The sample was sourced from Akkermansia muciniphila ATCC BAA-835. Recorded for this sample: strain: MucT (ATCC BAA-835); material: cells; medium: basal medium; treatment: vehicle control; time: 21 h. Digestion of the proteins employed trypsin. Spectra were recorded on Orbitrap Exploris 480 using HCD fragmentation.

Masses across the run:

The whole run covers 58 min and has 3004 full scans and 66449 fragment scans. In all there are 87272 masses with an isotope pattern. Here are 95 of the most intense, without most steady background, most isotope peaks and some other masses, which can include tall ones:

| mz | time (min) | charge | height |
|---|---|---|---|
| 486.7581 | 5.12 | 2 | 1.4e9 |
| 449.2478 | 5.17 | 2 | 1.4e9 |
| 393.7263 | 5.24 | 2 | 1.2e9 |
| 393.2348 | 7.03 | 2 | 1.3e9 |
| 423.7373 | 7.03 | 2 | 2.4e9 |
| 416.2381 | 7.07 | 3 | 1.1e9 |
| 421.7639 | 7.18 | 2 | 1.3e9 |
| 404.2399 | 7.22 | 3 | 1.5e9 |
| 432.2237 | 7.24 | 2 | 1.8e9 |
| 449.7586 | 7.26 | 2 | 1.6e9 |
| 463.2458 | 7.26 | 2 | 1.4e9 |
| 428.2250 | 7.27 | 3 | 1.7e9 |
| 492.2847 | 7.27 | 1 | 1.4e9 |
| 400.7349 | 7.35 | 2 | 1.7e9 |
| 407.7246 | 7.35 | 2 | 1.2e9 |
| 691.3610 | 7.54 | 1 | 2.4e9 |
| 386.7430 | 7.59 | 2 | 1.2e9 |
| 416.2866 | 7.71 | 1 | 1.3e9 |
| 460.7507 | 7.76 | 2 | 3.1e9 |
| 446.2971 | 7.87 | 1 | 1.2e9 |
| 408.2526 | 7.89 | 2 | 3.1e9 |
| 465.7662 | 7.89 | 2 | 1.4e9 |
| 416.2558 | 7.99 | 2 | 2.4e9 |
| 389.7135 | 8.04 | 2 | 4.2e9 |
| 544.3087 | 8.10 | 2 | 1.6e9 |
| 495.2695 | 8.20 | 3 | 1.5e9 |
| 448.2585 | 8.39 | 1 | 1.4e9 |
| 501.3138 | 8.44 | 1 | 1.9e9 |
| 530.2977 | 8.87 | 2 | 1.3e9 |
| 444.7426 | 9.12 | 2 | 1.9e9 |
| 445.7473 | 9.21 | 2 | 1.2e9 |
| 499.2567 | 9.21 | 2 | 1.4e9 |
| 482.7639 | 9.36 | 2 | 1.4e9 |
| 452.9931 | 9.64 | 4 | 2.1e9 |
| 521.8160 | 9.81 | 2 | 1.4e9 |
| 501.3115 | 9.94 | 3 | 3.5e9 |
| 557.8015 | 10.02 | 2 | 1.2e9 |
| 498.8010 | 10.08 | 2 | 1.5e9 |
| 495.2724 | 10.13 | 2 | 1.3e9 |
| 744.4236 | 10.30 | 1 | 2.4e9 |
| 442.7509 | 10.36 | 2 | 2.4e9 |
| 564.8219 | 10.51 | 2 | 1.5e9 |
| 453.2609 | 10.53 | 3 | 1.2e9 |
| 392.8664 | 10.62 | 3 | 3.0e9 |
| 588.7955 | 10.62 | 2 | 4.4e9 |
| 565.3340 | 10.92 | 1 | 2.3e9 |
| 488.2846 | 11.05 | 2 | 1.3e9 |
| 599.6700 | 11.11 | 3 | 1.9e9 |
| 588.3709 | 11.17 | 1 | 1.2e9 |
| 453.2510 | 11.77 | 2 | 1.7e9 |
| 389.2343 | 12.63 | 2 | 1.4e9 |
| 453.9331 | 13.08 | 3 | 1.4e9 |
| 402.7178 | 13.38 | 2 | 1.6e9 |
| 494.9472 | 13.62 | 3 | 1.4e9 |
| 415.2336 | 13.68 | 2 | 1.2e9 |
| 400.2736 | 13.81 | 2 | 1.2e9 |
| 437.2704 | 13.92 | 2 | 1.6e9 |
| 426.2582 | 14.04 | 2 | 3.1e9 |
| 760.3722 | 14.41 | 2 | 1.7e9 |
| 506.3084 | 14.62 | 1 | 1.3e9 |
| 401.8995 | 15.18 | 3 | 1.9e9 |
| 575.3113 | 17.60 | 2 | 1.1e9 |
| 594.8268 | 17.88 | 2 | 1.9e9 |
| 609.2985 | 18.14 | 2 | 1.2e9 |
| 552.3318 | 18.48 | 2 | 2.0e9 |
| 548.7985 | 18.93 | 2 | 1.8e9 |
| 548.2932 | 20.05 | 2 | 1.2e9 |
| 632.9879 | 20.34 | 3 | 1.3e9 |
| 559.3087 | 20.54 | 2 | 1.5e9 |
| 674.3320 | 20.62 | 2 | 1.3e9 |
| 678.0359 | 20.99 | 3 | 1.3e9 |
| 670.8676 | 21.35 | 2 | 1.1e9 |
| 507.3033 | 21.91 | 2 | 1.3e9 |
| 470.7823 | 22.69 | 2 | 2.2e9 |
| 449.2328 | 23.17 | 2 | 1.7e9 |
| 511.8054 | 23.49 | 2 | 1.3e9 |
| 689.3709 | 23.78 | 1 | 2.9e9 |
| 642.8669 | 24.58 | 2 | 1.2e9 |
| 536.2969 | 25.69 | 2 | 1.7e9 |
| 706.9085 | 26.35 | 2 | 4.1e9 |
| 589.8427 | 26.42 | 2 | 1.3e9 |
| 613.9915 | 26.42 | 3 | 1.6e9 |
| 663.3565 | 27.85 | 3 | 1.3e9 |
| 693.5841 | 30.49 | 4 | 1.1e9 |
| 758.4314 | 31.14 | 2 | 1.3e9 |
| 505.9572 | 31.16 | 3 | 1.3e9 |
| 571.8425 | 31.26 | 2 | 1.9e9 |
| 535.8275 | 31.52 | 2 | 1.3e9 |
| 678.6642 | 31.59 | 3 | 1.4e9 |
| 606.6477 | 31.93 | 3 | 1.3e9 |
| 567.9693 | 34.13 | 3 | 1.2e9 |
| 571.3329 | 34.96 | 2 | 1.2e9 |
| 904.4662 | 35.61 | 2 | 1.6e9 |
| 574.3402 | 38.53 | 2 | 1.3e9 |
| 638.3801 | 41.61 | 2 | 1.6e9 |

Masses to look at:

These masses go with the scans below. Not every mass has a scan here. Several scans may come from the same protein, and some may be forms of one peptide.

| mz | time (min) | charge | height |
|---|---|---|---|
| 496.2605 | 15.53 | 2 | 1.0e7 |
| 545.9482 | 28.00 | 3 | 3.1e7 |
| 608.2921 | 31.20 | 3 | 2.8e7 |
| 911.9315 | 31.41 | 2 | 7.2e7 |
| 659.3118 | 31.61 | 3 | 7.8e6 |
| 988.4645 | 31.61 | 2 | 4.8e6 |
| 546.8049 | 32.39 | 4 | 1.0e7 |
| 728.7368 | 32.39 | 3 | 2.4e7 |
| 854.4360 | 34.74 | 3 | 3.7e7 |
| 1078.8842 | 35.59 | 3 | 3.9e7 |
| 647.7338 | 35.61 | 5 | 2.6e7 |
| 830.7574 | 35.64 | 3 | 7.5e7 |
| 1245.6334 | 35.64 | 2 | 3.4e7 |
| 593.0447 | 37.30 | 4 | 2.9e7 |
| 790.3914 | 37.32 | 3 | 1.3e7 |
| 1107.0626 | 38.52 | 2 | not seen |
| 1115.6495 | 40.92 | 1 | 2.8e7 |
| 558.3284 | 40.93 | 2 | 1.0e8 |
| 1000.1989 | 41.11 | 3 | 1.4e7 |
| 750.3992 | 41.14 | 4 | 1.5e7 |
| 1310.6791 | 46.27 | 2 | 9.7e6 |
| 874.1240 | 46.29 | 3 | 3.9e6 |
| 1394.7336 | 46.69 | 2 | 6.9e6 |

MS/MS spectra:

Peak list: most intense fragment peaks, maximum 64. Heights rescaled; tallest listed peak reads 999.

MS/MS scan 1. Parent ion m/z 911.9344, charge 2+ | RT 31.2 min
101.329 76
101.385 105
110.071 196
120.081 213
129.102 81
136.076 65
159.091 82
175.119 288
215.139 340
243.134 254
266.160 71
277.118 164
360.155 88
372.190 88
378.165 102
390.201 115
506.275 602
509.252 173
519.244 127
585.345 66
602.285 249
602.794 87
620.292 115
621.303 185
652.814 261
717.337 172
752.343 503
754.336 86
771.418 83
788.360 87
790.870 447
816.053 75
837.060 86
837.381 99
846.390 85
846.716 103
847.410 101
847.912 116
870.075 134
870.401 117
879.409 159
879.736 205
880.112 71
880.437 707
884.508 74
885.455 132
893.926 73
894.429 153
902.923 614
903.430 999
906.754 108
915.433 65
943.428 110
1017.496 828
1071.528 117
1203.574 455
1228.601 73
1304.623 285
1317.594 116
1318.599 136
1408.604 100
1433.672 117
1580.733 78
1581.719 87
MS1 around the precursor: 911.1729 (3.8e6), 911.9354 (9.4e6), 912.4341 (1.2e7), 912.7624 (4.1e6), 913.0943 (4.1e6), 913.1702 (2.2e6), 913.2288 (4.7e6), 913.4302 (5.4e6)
Fragment assignments: y1 (175.119), y4 (506.275), y5 (621.303), y6 (752.343), y7 (880.437), y8 (1017.496), y8(2+) (509.252), y9 (1203.574), y10 (1304.623), y10(2+) (652.814), y11 (1433.672), y11(2+) (717.337), y12 (1580.733), y12(2+) (790.870), y13(2+) (847.410), b2 (243.134), b3 (390.201), b4 (519.244), b5 (620.292), b7 (943.428), b8 (1071.528), b10 (1317.594), b3-H2O (372.190), b6-H2O (788.360), a2 (215.139), a7 (915.433), precursor-H2O(2+) (902.923), HK internal (266.160), FE internal (277.118), FET-H2O internal (360.155), FET internal (378.165), H immonium (110.071), F immonium (120.081), W immonium (159.091), y13(2+)+i (847.912), precursor-H2O(2+)+i (903.430), b10+i (1318.599)
Peptide: EIFETWHKMDSMIR
Conf.: high
Other possibilities: -
Protein: L-threonine 3-dehydrogenase (tdh, B2UMC7)

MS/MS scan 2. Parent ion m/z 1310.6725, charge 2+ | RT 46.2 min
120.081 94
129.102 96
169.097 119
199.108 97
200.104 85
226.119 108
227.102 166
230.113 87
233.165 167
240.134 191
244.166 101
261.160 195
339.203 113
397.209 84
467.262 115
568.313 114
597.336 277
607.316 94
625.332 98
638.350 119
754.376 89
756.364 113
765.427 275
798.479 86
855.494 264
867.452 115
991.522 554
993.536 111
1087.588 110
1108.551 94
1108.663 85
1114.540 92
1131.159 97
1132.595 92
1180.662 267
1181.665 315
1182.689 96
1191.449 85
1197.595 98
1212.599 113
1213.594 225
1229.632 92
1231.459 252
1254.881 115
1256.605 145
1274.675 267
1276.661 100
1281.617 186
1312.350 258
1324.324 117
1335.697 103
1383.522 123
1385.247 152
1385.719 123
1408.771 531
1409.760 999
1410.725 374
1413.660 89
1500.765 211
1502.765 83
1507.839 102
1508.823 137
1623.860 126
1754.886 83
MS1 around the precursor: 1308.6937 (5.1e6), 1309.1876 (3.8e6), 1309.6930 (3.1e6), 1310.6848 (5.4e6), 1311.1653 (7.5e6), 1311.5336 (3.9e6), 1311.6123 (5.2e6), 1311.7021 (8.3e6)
Fragment assignments: y7 (798.479), y8 (855.494), y11 (1180.662), y13 (1408.771), y14 (1507.839), b2 (230.113), b7 (625.332), b8 (754.376), b9 (867.452), b12 (1212.599), y1-H2O (129.102), b7-H2O (607.316), a7 (597.336), y11+i (1181.665)
Peptide: TQAGPGLELMDVPMPEVGPNDVLIK
Conf.: fairly high
Other possibilities: -
Protein: L-threonine 3-dehydrogenase (tdh, B2UMC7)

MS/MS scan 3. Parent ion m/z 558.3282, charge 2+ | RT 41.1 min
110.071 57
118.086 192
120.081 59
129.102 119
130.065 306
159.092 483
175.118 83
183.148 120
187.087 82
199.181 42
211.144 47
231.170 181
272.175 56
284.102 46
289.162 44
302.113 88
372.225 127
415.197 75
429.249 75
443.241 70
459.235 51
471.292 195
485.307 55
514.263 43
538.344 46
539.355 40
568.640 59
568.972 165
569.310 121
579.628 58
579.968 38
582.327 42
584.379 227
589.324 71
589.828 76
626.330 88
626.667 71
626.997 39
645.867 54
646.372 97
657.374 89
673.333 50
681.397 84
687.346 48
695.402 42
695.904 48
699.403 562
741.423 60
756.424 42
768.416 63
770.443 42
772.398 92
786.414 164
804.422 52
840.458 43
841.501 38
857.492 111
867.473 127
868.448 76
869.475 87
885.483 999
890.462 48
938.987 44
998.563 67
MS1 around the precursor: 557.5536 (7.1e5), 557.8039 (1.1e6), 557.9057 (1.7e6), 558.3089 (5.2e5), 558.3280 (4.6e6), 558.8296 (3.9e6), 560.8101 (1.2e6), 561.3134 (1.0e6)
Fragment assignments: y1 (118.086), y2 (231.170), b4 (372.225), b5 (471.292), b6 (584.379), b7 (699.403), b8 (885.483), b8(2+) (443.241), b9 (998.563), y4-H2O (514.263), b7-H2O (681.397), b8-H2O (867.473), b8-NH3 (868.448), a8 (857.492), DW internal (302.113), LDW internal (415.197), W immonium (159.092)
Peptide: SGKVVLDWIV
Conf.: high
Other possibilities: -
Protein: L-threonine 3-dehydrogenase (tdh, B2UMC7)

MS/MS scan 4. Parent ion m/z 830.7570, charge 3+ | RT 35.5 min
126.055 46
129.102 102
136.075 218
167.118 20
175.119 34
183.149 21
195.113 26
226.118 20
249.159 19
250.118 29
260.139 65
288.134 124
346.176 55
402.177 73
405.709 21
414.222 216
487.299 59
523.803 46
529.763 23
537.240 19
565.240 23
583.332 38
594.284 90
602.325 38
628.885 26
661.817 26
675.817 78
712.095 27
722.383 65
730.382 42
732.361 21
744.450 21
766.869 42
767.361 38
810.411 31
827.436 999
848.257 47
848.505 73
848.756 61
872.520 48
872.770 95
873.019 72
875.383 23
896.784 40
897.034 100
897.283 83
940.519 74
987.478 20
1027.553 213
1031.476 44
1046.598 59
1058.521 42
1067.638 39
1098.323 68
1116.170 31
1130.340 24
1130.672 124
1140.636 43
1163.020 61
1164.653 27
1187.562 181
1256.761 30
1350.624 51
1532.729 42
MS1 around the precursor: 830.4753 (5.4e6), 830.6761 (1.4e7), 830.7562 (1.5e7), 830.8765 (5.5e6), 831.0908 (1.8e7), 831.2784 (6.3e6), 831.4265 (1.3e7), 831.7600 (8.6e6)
Fragment assignments: y1 (175.119), y4 (487.299), y5 (602.325), y6 (730.382), y7 (827.436), y7(2+) (414.222), y8 (940.519), y9 (1027.553), y10 (1140.636), b6 (583.332), b10 (987.478), b11 (1058.521), b11(2+) (529.763), b12 (1187.562), b12(2+) (594.284), b13 (1350.624), b13(2+) (675.817), b14(2+) (732.361), y7-NH3 (810.411), y7-NH3(2+) (405.709), b15-H2O (1532.729), b15-H2O(2+) (766.869), b15-NH3(2+) (767.361), a2 (129.102), PQ internal (226.118), Y immonium (136.075)
Peptide: GVGVNRPGCFAEYLSIPQDNVVR
Conf.: high
Other possibilities: -
Protein: L-threonine 3-dehydrogenase (tdh, B2UMC7)
Probably co-isolated: TWNYPPPPVIIRPQPPPPRPVPPSPIPLPVKPSLYRS [z=5] - b2 (288.134), b3 (402.177), b4 (565.240), y6 (722.383), y9 (1046.598)

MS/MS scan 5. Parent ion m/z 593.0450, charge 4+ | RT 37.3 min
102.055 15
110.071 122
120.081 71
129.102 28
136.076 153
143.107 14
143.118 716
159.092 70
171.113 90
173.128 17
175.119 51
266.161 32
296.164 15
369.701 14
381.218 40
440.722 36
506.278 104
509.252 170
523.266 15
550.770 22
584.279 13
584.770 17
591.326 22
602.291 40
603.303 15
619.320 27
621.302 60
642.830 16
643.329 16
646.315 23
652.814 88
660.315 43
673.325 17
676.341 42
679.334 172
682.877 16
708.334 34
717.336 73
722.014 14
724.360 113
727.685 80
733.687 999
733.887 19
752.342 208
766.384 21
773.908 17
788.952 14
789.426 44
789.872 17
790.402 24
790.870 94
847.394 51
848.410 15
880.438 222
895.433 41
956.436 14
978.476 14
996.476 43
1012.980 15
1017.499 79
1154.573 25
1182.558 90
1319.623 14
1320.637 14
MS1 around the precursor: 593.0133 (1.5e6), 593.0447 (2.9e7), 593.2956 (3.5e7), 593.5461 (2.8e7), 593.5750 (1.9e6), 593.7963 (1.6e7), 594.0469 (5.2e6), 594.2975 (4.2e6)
Compared with scan 1, the neutral mass is about 546.30 Da heavier. Recurring here: that scan's y5, y6, y7, y8, y8(2+), y10(2+), y11(2+) and y12(2+). Moved by the same mass: scan 1's b2 to 789.426 (b7 here).
Fragment assignments: y1 (175.119), y4 (506.278), y5 (621.302), y6 (752.342), y7 (880.438), y7(2+) (440.722), y8 (1017.499), y8(2+) (509.252), y9(2+) (602.291), y10(2+) (652.814), y11(2+) (717.336), y12(2+) (790.870), y16(3+) (679.334), y17(3+) (733.687), b2 (171.113), b6 (676.341), b7 (789.426), y11-H2O(2+) (708.334), a2 (143.118), HK internal (266.161), E immonium (102.055), H immonium (110.071), F immonium (120.081), Y immonium (136.076), W immonium (159.092)
Peptide: GIYGREIFETWHKMDSMIR
Conf.: high
Other possibilities: -
Protein: L-threonine 3-dehydrogenase (tdh, B2UMC7)

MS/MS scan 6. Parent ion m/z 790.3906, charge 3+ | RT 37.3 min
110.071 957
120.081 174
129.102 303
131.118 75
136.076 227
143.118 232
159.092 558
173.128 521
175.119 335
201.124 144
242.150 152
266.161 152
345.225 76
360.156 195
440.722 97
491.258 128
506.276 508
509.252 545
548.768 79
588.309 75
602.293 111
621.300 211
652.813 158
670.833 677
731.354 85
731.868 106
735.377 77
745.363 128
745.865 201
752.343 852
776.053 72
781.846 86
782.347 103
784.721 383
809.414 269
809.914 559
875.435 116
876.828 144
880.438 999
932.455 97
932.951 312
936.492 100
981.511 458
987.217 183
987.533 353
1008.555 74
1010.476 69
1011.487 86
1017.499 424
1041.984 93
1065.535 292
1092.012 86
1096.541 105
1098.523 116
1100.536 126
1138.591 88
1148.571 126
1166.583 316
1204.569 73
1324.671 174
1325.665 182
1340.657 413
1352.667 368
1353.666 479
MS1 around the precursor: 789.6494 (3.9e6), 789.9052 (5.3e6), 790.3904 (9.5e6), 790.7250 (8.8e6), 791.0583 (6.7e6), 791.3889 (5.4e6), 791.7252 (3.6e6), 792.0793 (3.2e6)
The same neutral mass as scan 5, in a different charge state and at about the same time. Shared peaks include scan 5's y5, y6, y7, y7(2+), y8, y8(2+), y9(2+) and y10(2+).
Fragment assignments: y1 (175.119), y4 (506.276), y5 (621.300), y6 (752.343), y7 (880.438), y7(2+) (440.722), y8 (1017.499), y8(2+) (509.252), y9(2+) (602.293), y10(2+) (652.813), b8 (936.492), b9 (1065.535), b10 (1166.583), b11 (1352.667), b12(2+) (745.363), b13(2+) (809.414), b15(2+) (932.455), b10-H2O (1148.571), a2 (143.118), a10 (1138.591), a11 (1324.671), precursor-NH3(3+) (784.721), HK internal (266.161), H immonium (110.071), F immonium (120.081), Y immonium (136.076), W immonium (159.092), b12(2+)+i (745.865), a11+i (1325.665), b11+i (1353.666)
Peptide: GIYGREIFETWHKMDSMIR
Conf.: high
Other possibilities: -
Protein: L-threonine 3-dehydrogenase (tdh, B2UMC7)

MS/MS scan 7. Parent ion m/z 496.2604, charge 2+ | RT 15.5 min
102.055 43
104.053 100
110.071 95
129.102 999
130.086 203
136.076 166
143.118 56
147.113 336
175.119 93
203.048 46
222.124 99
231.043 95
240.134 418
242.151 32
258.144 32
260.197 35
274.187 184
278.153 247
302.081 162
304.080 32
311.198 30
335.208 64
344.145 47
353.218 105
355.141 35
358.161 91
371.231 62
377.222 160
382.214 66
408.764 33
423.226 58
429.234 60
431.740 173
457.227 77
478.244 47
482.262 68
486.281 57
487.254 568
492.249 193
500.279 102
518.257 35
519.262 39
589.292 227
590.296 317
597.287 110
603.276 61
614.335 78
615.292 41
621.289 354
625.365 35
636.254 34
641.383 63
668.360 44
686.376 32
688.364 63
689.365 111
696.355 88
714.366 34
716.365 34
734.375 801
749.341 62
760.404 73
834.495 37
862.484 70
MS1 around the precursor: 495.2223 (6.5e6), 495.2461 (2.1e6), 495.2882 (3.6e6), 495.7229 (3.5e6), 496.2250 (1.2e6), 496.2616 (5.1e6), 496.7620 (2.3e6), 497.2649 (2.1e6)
Fragment assignments: y1 (147.113), y2 (278.153), y3 (377.222), y4 (492.249), y5 (621.289), y6 (734.375), y7(2+) (431.740), b2 (258.144), b3 (371.231), b4 (500.279), b5 (615.292), b6 (714.366), y1-H2O (129.102), y1-NH3 (130.086), y5-H2O (603.276), y6-H2O (716.365), y7-NH3(2+) (423.226), b2-H2O (240.134), b3-H2O (353.218), b4-H2O (482.262), b5-H2O (597.287), b6-H2O (696.355), a1 (102.055), a6 (686.376), precursor-H2O(2+) (487.254), EDV internal (344.145), LED internal (358.161), LEDV internal (457.227), M immonium (104.053)
Peptide: EKLEDVMK
Conf.: high
Other possibilities: -
Protein: L-threonine 3-dehydrogenase (tdh, B2UMC7)

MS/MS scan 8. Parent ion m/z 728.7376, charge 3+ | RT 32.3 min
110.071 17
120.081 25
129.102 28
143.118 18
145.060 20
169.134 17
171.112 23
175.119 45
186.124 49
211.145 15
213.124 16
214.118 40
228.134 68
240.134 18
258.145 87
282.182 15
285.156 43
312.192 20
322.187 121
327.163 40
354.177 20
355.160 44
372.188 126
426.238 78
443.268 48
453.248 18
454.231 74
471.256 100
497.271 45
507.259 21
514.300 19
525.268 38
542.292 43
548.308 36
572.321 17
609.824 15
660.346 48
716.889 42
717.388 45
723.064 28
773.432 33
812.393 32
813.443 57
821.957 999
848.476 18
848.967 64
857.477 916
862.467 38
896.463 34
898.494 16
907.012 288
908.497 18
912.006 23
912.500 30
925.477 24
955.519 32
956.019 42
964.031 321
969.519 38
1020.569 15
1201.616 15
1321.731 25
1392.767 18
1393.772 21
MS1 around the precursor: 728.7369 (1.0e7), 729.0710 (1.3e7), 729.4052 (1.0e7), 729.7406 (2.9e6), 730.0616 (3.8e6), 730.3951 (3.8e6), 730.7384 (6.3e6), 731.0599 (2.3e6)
Fragment assignments: y1 (175.119), y2 (322.187), y6 (812.393), y7 (925.477), y9(2+) (609.824), y10(2+) (660.346), y11(2+) (716.889), y12(2+) (773.432), y13(2+) (821.957), y14(2+) (857.477), y15(2+) (907.012), y16(2+) (964.031), y17(2+) (1020.569), b2 (145.060), b3 (258.145), b4 (372.188), b5 (471.256), b6 (542.292), y9-NH3 (1201.616), y13-NH3(2+) (813.443), y14-NH3(2+) (848.967), y15-NH3(2+) (898.494), y16-NH3(2+) (955.519), b3-H2O (240.134), b4-H2O (354.177), b4-NH3 (355.160), b5-H2O (453.248), b5-NH3 (454.231), b6-NH3 (525.268), a6 (514.300), precursor-NH3(3+) (723.064), GL-CO internal (143.118), GL internal (171.112), NV-CO internal (186.124), PI internal (211.145), NV internal (214.118), LN internal (228.134), API internal (282.182), GLN internal (285.156), H immonium (110.071), F immonium (120.081), y11(2+)+i (717.388), y16-NH3(2+)+i (956.019)
Peptide: SGLNVAPIITHRLPYTEFR
Conf.: high
Other possibilities: -
Protein: L-threonine 3-dehydrogenase (tdh, B2UMC7)

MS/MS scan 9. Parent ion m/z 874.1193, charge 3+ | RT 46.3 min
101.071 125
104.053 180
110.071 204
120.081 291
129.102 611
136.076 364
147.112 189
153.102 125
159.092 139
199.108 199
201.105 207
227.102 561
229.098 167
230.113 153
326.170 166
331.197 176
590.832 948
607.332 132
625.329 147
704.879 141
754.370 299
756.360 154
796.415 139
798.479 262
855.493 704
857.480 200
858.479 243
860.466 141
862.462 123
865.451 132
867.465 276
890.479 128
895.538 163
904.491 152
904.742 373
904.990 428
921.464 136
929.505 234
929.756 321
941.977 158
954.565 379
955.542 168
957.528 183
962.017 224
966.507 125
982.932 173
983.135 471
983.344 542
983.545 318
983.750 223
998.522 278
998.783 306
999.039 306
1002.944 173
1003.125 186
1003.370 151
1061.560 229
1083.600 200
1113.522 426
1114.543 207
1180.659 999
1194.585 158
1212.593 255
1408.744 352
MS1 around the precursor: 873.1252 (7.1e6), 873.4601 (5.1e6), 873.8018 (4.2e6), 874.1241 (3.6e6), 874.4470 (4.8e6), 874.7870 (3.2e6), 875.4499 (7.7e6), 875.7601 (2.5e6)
The same neutral mass as scan 2, in a different charge state and at about the same time. Shared peaks include scan 2's b7, b8, b9, b12, y7, y8, y11 and y13.
Fragment assignments: y1 (147.112), y7 (798.479), y8 (855.493), y9 (954.565), y10 (1083.600), y11 (1180.659), y11(2+) (590.832), y13 (1408.744), y13(2+) (704.879), y18(2+) (998.522), b2 (230.113), b7 (625.329), b8 (754.370), b9 (867.465), b11 (1113.522), b12 (1212.593), y1-H2O (129.102), b12-H2O (1194.585), PEV internal (326.170), Q immonium (101.071), M immonium (104.053)
Peptide: TQAGPGLELMDVPMPEVGPNDVLIK
Conf.: high
Other possibilities: -
Protein: L-threonine 3-dehydrogenase (tdh, B2UMC7)

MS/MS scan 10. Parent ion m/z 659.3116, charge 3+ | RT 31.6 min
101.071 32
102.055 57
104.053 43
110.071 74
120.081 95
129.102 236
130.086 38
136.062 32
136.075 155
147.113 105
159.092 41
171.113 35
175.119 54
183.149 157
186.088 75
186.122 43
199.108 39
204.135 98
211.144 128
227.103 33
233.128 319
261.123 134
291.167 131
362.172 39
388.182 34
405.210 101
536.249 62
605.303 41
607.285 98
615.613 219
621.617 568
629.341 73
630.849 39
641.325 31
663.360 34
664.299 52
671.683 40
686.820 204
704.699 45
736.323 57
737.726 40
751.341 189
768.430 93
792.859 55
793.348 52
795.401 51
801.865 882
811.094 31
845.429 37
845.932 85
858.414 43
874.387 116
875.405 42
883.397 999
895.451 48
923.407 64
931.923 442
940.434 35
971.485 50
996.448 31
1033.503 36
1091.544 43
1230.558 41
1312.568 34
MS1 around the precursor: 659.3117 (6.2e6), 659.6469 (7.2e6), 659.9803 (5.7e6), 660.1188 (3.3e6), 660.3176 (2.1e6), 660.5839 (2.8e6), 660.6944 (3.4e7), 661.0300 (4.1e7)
Fragment assignments: y1 (147.113), y2 (204.135), y3 (291.167), y4 (405.210), y5 (536.249), y6 (607.285), y7 (736.323), y8 (883.397), y12(2+) (686.820), y13(2+) (751.341), y14(2+) (801.865), y16(2+) (931.923), y16(3+) (621.617), b2 (211.144), y1-H2O (129.102), y1-NH3 (130.086), y2-H2O (186.122), y4-NH3 (388.182), y14-H2O(2+) (792.859), y14-NH3(2+) (793.348), y15-H2O(2+) (874.387), a2 (183.149), PY-CO internal (233.128), PY internal (261.123), PYT internal (362.172), E immonium (102.055), M immonium (104.053), F immonium (120.081), Y immonium (136.075)
Peptide: LPYTEFREGFEAMNSGK
Conf.: high
Other possibilities: -
Protein: L-threonine 3-dehydrogenase (tdh, B2UMC7)

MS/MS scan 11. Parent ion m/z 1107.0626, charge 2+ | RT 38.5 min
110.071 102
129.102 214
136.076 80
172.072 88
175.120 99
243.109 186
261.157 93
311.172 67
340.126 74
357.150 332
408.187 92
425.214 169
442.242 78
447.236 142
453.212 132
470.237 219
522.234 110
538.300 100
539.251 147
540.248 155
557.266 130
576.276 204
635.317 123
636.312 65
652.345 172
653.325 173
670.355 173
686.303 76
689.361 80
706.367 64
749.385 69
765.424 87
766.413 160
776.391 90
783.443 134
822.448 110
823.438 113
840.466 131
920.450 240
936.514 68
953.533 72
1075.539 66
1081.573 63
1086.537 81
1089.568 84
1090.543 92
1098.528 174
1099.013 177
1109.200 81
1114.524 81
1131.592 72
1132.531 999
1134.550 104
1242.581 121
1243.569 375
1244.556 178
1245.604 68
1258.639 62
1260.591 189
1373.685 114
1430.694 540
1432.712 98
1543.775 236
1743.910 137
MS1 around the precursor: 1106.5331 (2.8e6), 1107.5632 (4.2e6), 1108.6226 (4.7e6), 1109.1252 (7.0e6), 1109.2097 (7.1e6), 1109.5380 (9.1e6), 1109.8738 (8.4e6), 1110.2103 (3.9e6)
Fragment assignments: y2 (261.157), y3 (447.236), y4 (576.276), y5 (689.361), y6 (776.391), y8 (920.450), y10 (1132.531), y11 (1260.591), y12 (1373.685), y13 (1430.694), y14 (1543.775), y16 (1743.910), b2 (172.072), b3 (243.109), b4 (357.150), b5 (470.237), b6 (557.266), b7 (670.355), b8 (783.443), b9 (840.466), b10 (953.533), y1-H2O (129.102), y10-H2O (1114.524), y11-H2O (1242.581), y11-NH3 (1243.569), b4-NH3 (340.126), b5-NH3 (453.212), b6-H2O (539.251), b6-NH3 (540.248), b7-H2O (652.345), b7-NH3 (653.325), b8-H2O (765.424), b8-NH3 (766.413), b9-H2O (822.448), b9-NH3 (823.438), b10-NH3 (936.514), a5 (442.242)
Peptide: NGANISLLGIQPDGSSIEWNK
Conf.: high
Other possibilities: -
Protein: L-threonine 3-dehydrogenase (tdh, B2UMC7)

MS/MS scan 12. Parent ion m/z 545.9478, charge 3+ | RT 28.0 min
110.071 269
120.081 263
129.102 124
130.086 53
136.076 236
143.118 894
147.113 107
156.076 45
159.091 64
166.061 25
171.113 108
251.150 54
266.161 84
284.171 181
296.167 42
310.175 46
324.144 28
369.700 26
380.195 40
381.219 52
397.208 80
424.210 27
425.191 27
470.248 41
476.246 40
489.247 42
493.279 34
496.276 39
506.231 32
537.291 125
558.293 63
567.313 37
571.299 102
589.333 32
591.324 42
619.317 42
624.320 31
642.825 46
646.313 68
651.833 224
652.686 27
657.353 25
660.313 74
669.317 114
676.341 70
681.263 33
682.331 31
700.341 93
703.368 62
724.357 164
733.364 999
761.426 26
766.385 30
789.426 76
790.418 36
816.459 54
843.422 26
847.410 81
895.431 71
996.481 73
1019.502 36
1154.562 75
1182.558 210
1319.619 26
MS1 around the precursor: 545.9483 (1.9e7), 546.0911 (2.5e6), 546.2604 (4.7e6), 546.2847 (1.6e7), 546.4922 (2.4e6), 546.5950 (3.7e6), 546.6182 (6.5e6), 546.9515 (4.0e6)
Compared with scan 5, the neutral mass is about 733.33 Da lighter. Shared peaks include that scan's b2, b6 and b7. Moved by the same mass, divided by the ion's charge: that scan's y7 to 147.113 (y1 here), y8 to 284.171 (y2 here), y12(2+) to 424.210 (y6(2+) here), y17(3+) to 489.247 (y11(3+) here).
Fragment assignments: y1 (147.113), y2 (284.171), y3 (470.248), y4 (571.299), y5 (700.341), y6 (847.410), y6(2+) (424.210), y10(2+) (651.833), y11(2+) (733.364), y11(3+) (489.247), b2 (171.113), b6 (676.341), b7 (789.426), y1-H2O (129.102), y1-NH3 (130.086), y2-H2O (266.161), y5-H2O (682.331), y10-H2O(2+) (642.825), y11-H2O(2+) (724.357), a2 (143.118), a7 (761.426), WH internal (324.144), TWH internal (425.191), H immonium (110.071), F immonium (120.081), Y immonium (136.076), W immonium (159.091)
Peptide: GIYGREIFETWHK
Conf.: high
Other possibilities: -
Protein: L-threonine 3-dehydrogenase (tdh, B2UMC7)

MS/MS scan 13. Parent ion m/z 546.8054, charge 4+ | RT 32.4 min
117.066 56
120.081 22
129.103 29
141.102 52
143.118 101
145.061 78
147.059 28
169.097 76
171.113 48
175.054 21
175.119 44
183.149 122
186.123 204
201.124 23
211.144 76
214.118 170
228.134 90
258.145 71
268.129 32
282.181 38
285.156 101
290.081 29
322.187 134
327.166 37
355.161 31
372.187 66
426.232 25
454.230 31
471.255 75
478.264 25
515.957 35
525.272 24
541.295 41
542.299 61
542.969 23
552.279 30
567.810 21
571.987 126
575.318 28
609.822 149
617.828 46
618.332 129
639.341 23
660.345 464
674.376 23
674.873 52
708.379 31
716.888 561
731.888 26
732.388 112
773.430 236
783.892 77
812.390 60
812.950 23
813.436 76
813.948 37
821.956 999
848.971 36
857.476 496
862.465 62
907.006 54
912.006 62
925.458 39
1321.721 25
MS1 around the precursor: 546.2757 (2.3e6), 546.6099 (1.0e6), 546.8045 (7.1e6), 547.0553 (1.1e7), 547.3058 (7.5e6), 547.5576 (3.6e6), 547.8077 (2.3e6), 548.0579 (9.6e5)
The same neutral mass as scan 8, in a different charge state and at about the same time. The peaks in common include that scan's y6, y9(2+), y10(2+), y11(2+), y12(2+), y13(2+), y14(2+) and y15(2+).
Fragment assignments: y1 (175.119), y2 (322.187), y4 (552.279), y6 (812.390), y8(2+) (541.295), y9(2+) (609.822), y10(2+) (660.345), y11(2+) (716.888), y11(3+) (478.264), y12(2+) (773.430), y12(3+) (515.957), y13(2+) (821.956), y14(2+) (857.476), y14(3+) (571.987), y15(2+) (907.006), b2 (145.061), b3 (258.145), b4 (372.187), b5 (471.255), b6 (542.299), b7 (639.341), y4-NH3(2+) (268.129), y11-NH3(2+) (708.379), y13-H2O(2+) (812.950), y13-NH3(2+) (813.436), y14-NH3(2+) (848.971), b4-NH3 (355.161), b5-NH3 (454.230), b6-NH3 (525.272), a2 (117.066), AP-CO internal (141.102), GL-CO internal (143.118), AP internal (169.097), GL internal (171.113), PI-CO internal (183.149), NV-CO internal (186.123), PI internal (211.144), NV internal (214.118), LN internal (228.134), API internal (282.181), GLN internal (285.156), F immonium (120.081)
Peptide: SGLNVAPIITHRLPYTEFR
Conf.: high
Other possibilities: -
Protein: L-threonine 3-dehydrogenase (tdh, B2UMC7)

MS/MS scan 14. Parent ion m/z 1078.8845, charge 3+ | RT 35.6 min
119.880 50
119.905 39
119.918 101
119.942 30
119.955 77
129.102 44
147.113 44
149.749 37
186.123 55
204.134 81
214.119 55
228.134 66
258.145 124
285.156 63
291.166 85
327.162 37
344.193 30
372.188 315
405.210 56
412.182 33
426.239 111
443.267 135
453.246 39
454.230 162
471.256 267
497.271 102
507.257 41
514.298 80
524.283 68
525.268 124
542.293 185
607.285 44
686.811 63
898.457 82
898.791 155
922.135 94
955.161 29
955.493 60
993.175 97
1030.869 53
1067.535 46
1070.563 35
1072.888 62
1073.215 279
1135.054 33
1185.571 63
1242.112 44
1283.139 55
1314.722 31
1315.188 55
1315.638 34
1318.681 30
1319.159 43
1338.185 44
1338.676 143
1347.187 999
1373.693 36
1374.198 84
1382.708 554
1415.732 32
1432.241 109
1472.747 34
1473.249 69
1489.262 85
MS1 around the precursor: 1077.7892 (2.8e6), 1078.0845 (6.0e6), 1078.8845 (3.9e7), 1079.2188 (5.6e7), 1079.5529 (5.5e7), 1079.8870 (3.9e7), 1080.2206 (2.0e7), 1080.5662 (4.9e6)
Compared with scan 13, this peptide measures about 1050.44 Da heavier. Recurring here: that scan's b3, b4, b5 and b6. Shifted by that mass, divided by the ion's charge: that scan's y9(2+) to 1135.054 (y19(2+) here), y10(2+) to 1185.571 (y20(2+) here), y11(2+) to 1242.112 (y21(2+) here), y13(2+) to 1347.187 (y23(2+) here), y14(2+) to 1382.708 (y24(2+) here).
Fragment assignments: y1 (147.113), y2 (204.134), y3 (291.166), y4 (405.210), y6 (607.285), y12(2+) (686.811), y19(2+) (1135.054), y20(2+) (1185.571), y21(2+) (1242.112), y23(2+) (1347.187), y24(2+) (1382.708), y25(2+) (1432.241), y26(2+) (1489.262), y26(3+) (993.175), y27(3+) (1030.869), b3 (258.145), b4 (372.188), b5 (471.256), b6 (542.293), b25(2+) (1415.732), b26(2+) (1472.747), y1-H2O (129.102), y2-H2O (186.123), y23-H2O(2+) (1338.185), y23-NH3(2+) (1338.676), y24-H2O(2+) (1373.693), y24-NH3(2+) (1374.198), b5-H2O (453.246), b5-NH3 (454.230), b6-H2O (524.283), b6-NH3 (525.268), a4 (344.193), a6 (514.298), precursor-H2O(3+) (1072.888), precursor-NH3(3+) (1073.215), NV internal (214.119), LN internal (228.134), GLN internal (285.156), b26(2+)+i (1473.249)
Peptide: SGLNVAPIITHRLPYTEFREGFEAMNSGK
Conf.: fairly high
Other possibilities: -
Protein: L-threonine 3-dehydrogenase (tdh, B2UMC7)

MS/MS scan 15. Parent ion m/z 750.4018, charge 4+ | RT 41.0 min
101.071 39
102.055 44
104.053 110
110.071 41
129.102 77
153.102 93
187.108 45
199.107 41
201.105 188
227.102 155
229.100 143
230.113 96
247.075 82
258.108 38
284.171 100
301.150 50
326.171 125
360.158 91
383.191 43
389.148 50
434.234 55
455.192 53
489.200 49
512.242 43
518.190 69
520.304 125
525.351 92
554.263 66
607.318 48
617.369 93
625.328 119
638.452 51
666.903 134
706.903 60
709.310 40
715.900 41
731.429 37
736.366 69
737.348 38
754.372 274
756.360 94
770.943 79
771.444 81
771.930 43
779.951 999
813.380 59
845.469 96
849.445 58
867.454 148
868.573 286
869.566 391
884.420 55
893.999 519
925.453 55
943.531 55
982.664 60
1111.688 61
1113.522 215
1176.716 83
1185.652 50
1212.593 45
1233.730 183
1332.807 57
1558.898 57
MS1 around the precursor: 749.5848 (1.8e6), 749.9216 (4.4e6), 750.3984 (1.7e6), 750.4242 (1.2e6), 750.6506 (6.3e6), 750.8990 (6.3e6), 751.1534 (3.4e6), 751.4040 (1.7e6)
Against scan 9, this peptide measures about 378.24 Da heavier. The peaks in common include scan 9's b2, b7, b8, b9, b11 and b12. Shifted by that mass: scan 9's y1 to 525.351 (y4 here), y7 to 1176.716 (y10 here), y8 to 1233.730 (y11 here), y9 to 1332.807 (y12 here), y11 to 1558.898 (y14 here).
Fragment assignments: y2 (284.171), y4 (525.351), y10 (1176.716), y11 (1233.730), y11(2+) (617.369), y12 (1332.807), y12(2+) (666.903), y13(2+) (731.429), y14 (1558.898), y14(2+) (779.951), y14(3+) (520.304), y15(2+) (845.469), y16(2+) (893.999), y17(2+) (943.531), b2 (230.113), b3 (301.150), b6 (512.242), b7 (625.328), b8 (754.372), b9 (867.454), b11 (1113.522), b12 (1212.593), y1-H2O (129.102), y14-H2O(2+) (770.943), y14-NH3(2+) (771.444), b7-H2O (607.318), b8-H2O (736.366), b8-NH3 (737.348), b9-H2O (849.445), PE-CO internal (199.107), PM-CO internal (201.105), PE internal (227.102), PM internal (229.100), MD internal (247.075), PEV internal (326.171), LMD internal (360.158), PEVG internal (383.191), PMPE internal (455.192), ELMD internal (489.200), PMPEV internal (554.263), Q immonium (101.071), E immonium (102.055), M immonium (104.053), H immonium (110.071)
Peptide: TQAGPGLELMDVPMPEVGPNDVLIKIHK
Conf.: high
Other possibilities: -
Protein: L-threonine 3-dehydrogenase (tdh, B2UMC7)

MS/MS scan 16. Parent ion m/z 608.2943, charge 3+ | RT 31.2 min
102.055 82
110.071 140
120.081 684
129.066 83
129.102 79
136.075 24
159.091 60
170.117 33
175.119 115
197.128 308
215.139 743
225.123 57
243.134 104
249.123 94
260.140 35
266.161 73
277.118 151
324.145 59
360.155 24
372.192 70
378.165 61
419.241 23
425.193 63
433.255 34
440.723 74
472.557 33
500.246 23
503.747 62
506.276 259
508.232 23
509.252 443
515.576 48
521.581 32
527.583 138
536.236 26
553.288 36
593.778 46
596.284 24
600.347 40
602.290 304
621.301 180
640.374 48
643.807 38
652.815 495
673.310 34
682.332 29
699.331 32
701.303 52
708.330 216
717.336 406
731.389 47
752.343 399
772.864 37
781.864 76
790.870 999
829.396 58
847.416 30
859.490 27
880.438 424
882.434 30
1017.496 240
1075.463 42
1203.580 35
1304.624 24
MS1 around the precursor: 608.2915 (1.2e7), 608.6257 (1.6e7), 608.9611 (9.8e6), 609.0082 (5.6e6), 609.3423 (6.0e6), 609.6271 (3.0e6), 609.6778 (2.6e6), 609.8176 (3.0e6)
The same neutral mass as scan 1, at another charge and at about the same time. The peaks in common include that scan's y8, y8(2+), y9, y10, y10(2+), y11(2+), y12(2+) and y13(2+).
Fragment assignments: y1 (175.119), y3 (419.241), y4 (506.276), y5 (621.301), y6 (752.343), y7 (880.438), y7(2+) (440.723), y8 (1017.496), y8(2+) (509.252), y9 (1203.580), y9(2+) (602.290), y10 (1304.624), y10(2+) (652.815), y11(2+) (717.336), y12(2+) (790.870), y12(3+) (527.583), y13(2+) (847.416), b2 (243.134), y8-H2O(2+) (500.246), y9-NH3(2+) (593.778), y10-H2O(2+) (643.807), y11-H2O(2+) (708.330), y12-H2O(2+) (781.864), b2-H2O (225.123), b3-H2O (372.192), a1 (102.055), a2 (215.139), FE-CO internal (249.123), HK internal (266.161), FE internal (277.118), WH internal (324.145), FET-H2O internal (360.155), FET internal (378.165), TWH internal (425.193), TWHK internal (553.288), H immonium (110.071), F immonium (120.081), W immonium (159.091)
Peptide: EIFETWHKMDSMIR
Conf.: high
Other possibilities: -
Protein: L-threonine 3-dehydrogenase (tdh, B2UMC7)

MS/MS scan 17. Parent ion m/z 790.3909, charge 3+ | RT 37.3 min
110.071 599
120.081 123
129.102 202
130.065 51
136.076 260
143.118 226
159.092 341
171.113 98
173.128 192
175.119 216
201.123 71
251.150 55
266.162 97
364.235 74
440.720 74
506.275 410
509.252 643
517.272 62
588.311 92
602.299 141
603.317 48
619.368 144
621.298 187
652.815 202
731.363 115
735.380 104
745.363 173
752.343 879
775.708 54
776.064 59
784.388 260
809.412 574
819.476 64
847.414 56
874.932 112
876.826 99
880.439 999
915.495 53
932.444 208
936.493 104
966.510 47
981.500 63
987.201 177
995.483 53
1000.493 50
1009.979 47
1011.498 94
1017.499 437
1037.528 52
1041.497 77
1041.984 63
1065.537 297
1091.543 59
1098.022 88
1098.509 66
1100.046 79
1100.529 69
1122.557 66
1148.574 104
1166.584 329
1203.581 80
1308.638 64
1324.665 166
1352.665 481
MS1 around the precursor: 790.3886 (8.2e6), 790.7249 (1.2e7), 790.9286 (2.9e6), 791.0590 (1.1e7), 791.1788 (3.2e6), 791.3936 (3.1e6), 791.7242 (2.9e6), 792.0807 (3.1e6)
The same neutral mass as scan 5, in a different charge state and at about the same time. Shared peaks include scan 5's y4, y5, y6, y7, y7(2+), y8, y8(2+) and y10(2+).
Fragment assignments: y1 (175.119), y4 (506.275), y5 (621.298), y6 (752.343), y7 (880.439), y7(2+) (440.720), y8 (1017.499), y8(2+) (509.252), y9 (1203.581), y10(2+) (652.815), y13(2+) (847.414), b2 (171.113), b8 (936.493), b9 (1065.537), b10 (1166.584), b11 (1352.665), b12(2+) (745.363), b13(2+) (809.412), b14(2+) (874.932), b15(2+) (932.444), b18(2+) (1098.022), y16-NH3(2+) (1009.979), b10-H2O (1148.574), a2 (143.118), a11 (1324.665), precursor-H2O(3+) (784.388), HK internal (266.162), H immonium (110.071), F immonium (120.081), Y immonium (136.076), W immonium (159.092)
Peptide: GIYGREIFETWHKMDSMIR
Conf.: high
Other possibilities: -
Protein: L-threonine 3-dehydrogenase (tdh, B2UMC7)

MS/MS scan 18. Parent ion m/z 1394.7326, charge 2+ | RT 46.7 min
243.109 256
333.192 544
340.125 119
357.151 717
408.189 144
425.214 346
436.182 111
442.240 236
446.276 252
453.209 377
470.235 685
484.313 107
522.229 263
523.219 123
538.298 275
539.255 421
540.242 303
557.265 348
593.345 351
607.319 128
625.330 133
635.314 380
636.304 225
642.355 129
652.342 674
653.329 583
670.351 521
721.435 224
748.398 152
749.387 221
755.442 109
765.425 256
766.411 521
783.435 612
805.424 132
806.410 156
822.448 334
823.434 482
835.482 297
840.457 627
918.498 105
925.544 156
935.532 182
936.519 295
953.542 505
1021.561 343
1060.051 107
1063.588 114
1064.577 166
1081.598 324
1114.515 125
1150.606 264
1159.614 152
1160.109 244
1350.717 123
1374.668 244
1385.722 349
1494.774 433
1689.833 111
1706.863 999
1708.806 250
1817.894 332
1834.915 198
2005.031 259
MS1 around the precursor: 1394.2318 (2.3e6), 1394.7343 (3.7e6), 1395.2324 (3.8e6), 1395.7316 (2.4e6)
Fragment assignments: y2 (333.192), y3 (446.276), y4 (593.345), y5 (721.435), y6 (835.482), y7 (1021.561), y8 (1150.606), y12 (1494.774), y14 (1706.863), y15 (1834.915), y17 (2005.031), y20(2+) (1159.614), b3 (243.109), b4 (357.151), b5 (470.235), b6 (557.265), b7 (670.351), b8 (783.435), b9 (840.457), b10 (953.542), b11 (1081.598), y14-NH3 (1689.833), y15-NH3 (1817.894), b4-NH3 (340.125), b5-NH3 (453.209), b6-H2O (539.255), b6-NH3 (540.242), b7-H2O (652.342), b7-NH3 (653.329), b8-H2O (765.425), b8-NH3 (766.411), b9-H2O (822.448), b9-NH3 (823.434), b10-H2O (935.532), b10-NH3 (936.519), b11-H2O (1063.588), b11-NH3 (1064.577), a5 (442.240), a7 (642.355), a8 (755.442), a10 (925.544), precursor-NH3(2+) (1385.722), y20(2+)+i (1160.109)
Peptide: NGANISLLGIQPDGSSIEWNKFIWK via the M+1 peak
Conf.: high
Other possibilities: -
Protein: L-threonine 3-dehydrogenase (tdh, B2UMC7)

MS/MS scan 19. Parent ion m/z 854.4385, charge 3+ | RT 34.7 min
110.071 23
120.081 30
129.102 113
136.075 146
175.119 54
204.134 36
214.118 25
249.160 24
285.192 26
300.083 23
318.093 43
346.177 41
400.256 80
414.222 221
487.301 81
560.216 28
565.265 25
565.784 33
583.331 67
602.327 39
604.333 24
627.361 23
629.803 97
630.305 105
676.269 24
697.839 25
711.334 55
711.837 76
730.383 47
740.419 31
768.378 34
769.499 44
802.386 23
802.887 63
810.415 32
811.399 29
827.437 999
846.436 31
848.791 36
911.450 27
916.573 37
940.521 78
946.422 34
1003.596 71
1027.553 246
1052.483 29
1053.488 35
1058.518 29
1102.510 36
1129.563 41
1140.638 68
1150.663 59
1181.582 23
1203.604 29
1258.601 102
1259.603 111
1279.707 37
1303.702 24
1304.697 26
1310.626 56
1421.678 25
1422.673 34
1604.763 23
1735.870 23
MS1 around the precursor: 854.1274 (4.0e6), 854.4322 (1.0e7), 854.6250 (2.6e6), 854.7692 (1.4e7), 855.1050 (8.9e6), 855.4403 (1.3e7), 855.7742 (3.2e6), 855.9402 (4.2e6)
Compared with scan 4, this peptide measures about 71.04 Da heavier. Shared peaks include scan 4's y4, y5, y6, y7, y7(2+), y8, y9 and y10. Shifted by that mass, divided by the ion's charge: scan 4's b10 to 1058.518, b11 to 1129.563, b12 to 1258.601, b12(2+) to 629.803, b13(2+) to 711.334.
Fragment assignments: y1 (175.119), y4 (487.301), y5 (602.327), y6 (730.383), y7 (827.437), y7(2+) (414.222), y8 (940.521), y9 (1027.553), y10 (1140.638), y11 (1303.702), b3 (214.118), b6 (583.331), b9 (911.450), b10 (1058.518), b11 (1129.563), b12 (1258.601), b12(2+) (629.803), b13(2+) (711.334), b15(2+) (811.399), y7-NH3 (810.415), b15-NH3 (1604.763), b15-H2O(2+) (802.386), b15-NH3(2+) (802.887), a2 (129.102), F immonium (120.081), Y immonium (136.075), b12(2+)+i (630.305), b13(2+)+i (711.837), b12+i (1259.603), y11+i (1304.697)
Peptide: GVGVNRPGC(+71.04)FAEYLSIPQDNVVR
Conf.: medium
Other possibilities: -
Protein: L-threonine 3-dehydrogenase (tdh, B2UMC7), if the peptide is right

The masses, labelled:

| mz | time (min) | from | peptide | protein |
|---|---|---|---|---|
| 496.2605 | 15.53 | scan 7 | EKLEDVMK | tdh |
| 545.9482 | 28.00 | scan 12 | GIYGREIFETWHK | tdh |
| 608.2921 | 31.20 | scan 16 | EIFETWHKMDSMIR | tdh |
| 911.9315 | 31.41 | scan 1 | EIFETWHKMDSMIR | tdh |
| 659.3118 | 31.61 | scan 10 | LPYTEFREGFEAMNSGK | tdh |
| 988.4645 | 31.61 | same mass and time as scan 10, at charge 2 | LPYTEFREGFEAMNSGK | tdh |
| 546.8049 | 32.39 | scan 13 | SGLNVAPIITHRLPYTEFR | tdh |
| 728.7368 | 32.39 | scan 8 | SGLNVAPIITHRLPYTEFR | tdh |
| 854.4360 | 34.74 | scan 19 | GVGVNRPGC(+71.04)FAEYLSIPQDNVVR (uncertain) | tdh, if the peptide is right |
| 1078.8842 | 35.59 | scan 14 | SGLNVAPIITHRLPYTEFREGFEAMNSGK | tdh |
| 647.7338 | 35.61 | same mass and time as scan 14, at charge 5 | SGLNVAPIITHRLPYTEFREGFEAMNSGK | tdh |
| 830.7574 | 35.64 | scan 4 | GVGVNRPGCFAEYLSIPQDNVVR | tdh |
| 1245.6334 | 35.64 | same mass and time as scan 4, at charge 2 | GVGVNRPGCFAEYLSIPQDNVVR | tdh |
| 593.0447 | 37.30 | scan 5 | GIYGREIFETWHKMDSMIR | tdh |
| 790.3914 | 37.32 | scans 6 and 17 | GIYGREIFETWHKMDSMIR | tdh |
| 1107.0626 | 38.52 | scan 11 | NGANISLLGIQPDGSSIEWNK | tdh |
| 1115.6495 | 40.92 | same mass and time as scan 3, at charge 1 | SGKVVLDWIV | tdh |
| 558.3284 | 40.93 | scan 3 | SGKVVLDWIV | tdh |
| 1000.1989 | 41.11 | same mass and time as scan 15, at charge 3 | TQAGPGLELMDVPMPEVGPNDVLIKIHK | tdh |
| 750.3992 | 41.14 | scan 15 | TQAGPGLELMDVPMPEVGPNDVLIKIHK | tdh |
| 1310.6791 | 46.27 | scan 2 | TQAGPGLELMDVPMPEVGPNDVLIK | tdh |
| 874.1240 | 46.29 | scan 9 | TQAGPGLELMDVPMPEVGPNDVLIK | tdh |
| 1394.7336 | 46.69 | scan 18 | NGANISLLGIQPDGSSIEWNKFIWK via the M+1 peak | tdh |

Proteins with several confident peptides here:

- Scans 1, 2, 3, 4, 5, 6, 7, 8, 9, 10, 11, 12, 13, 14, 15, 16, 17 and 18: 13 peptides of L-threonine 3-dehydrogenase (tdh, B2UMC7). These scans cover residues 10-37, 115-137, 221-228, 258-282 and 288-345 of its 345 residues. Scan 19 may belong here too.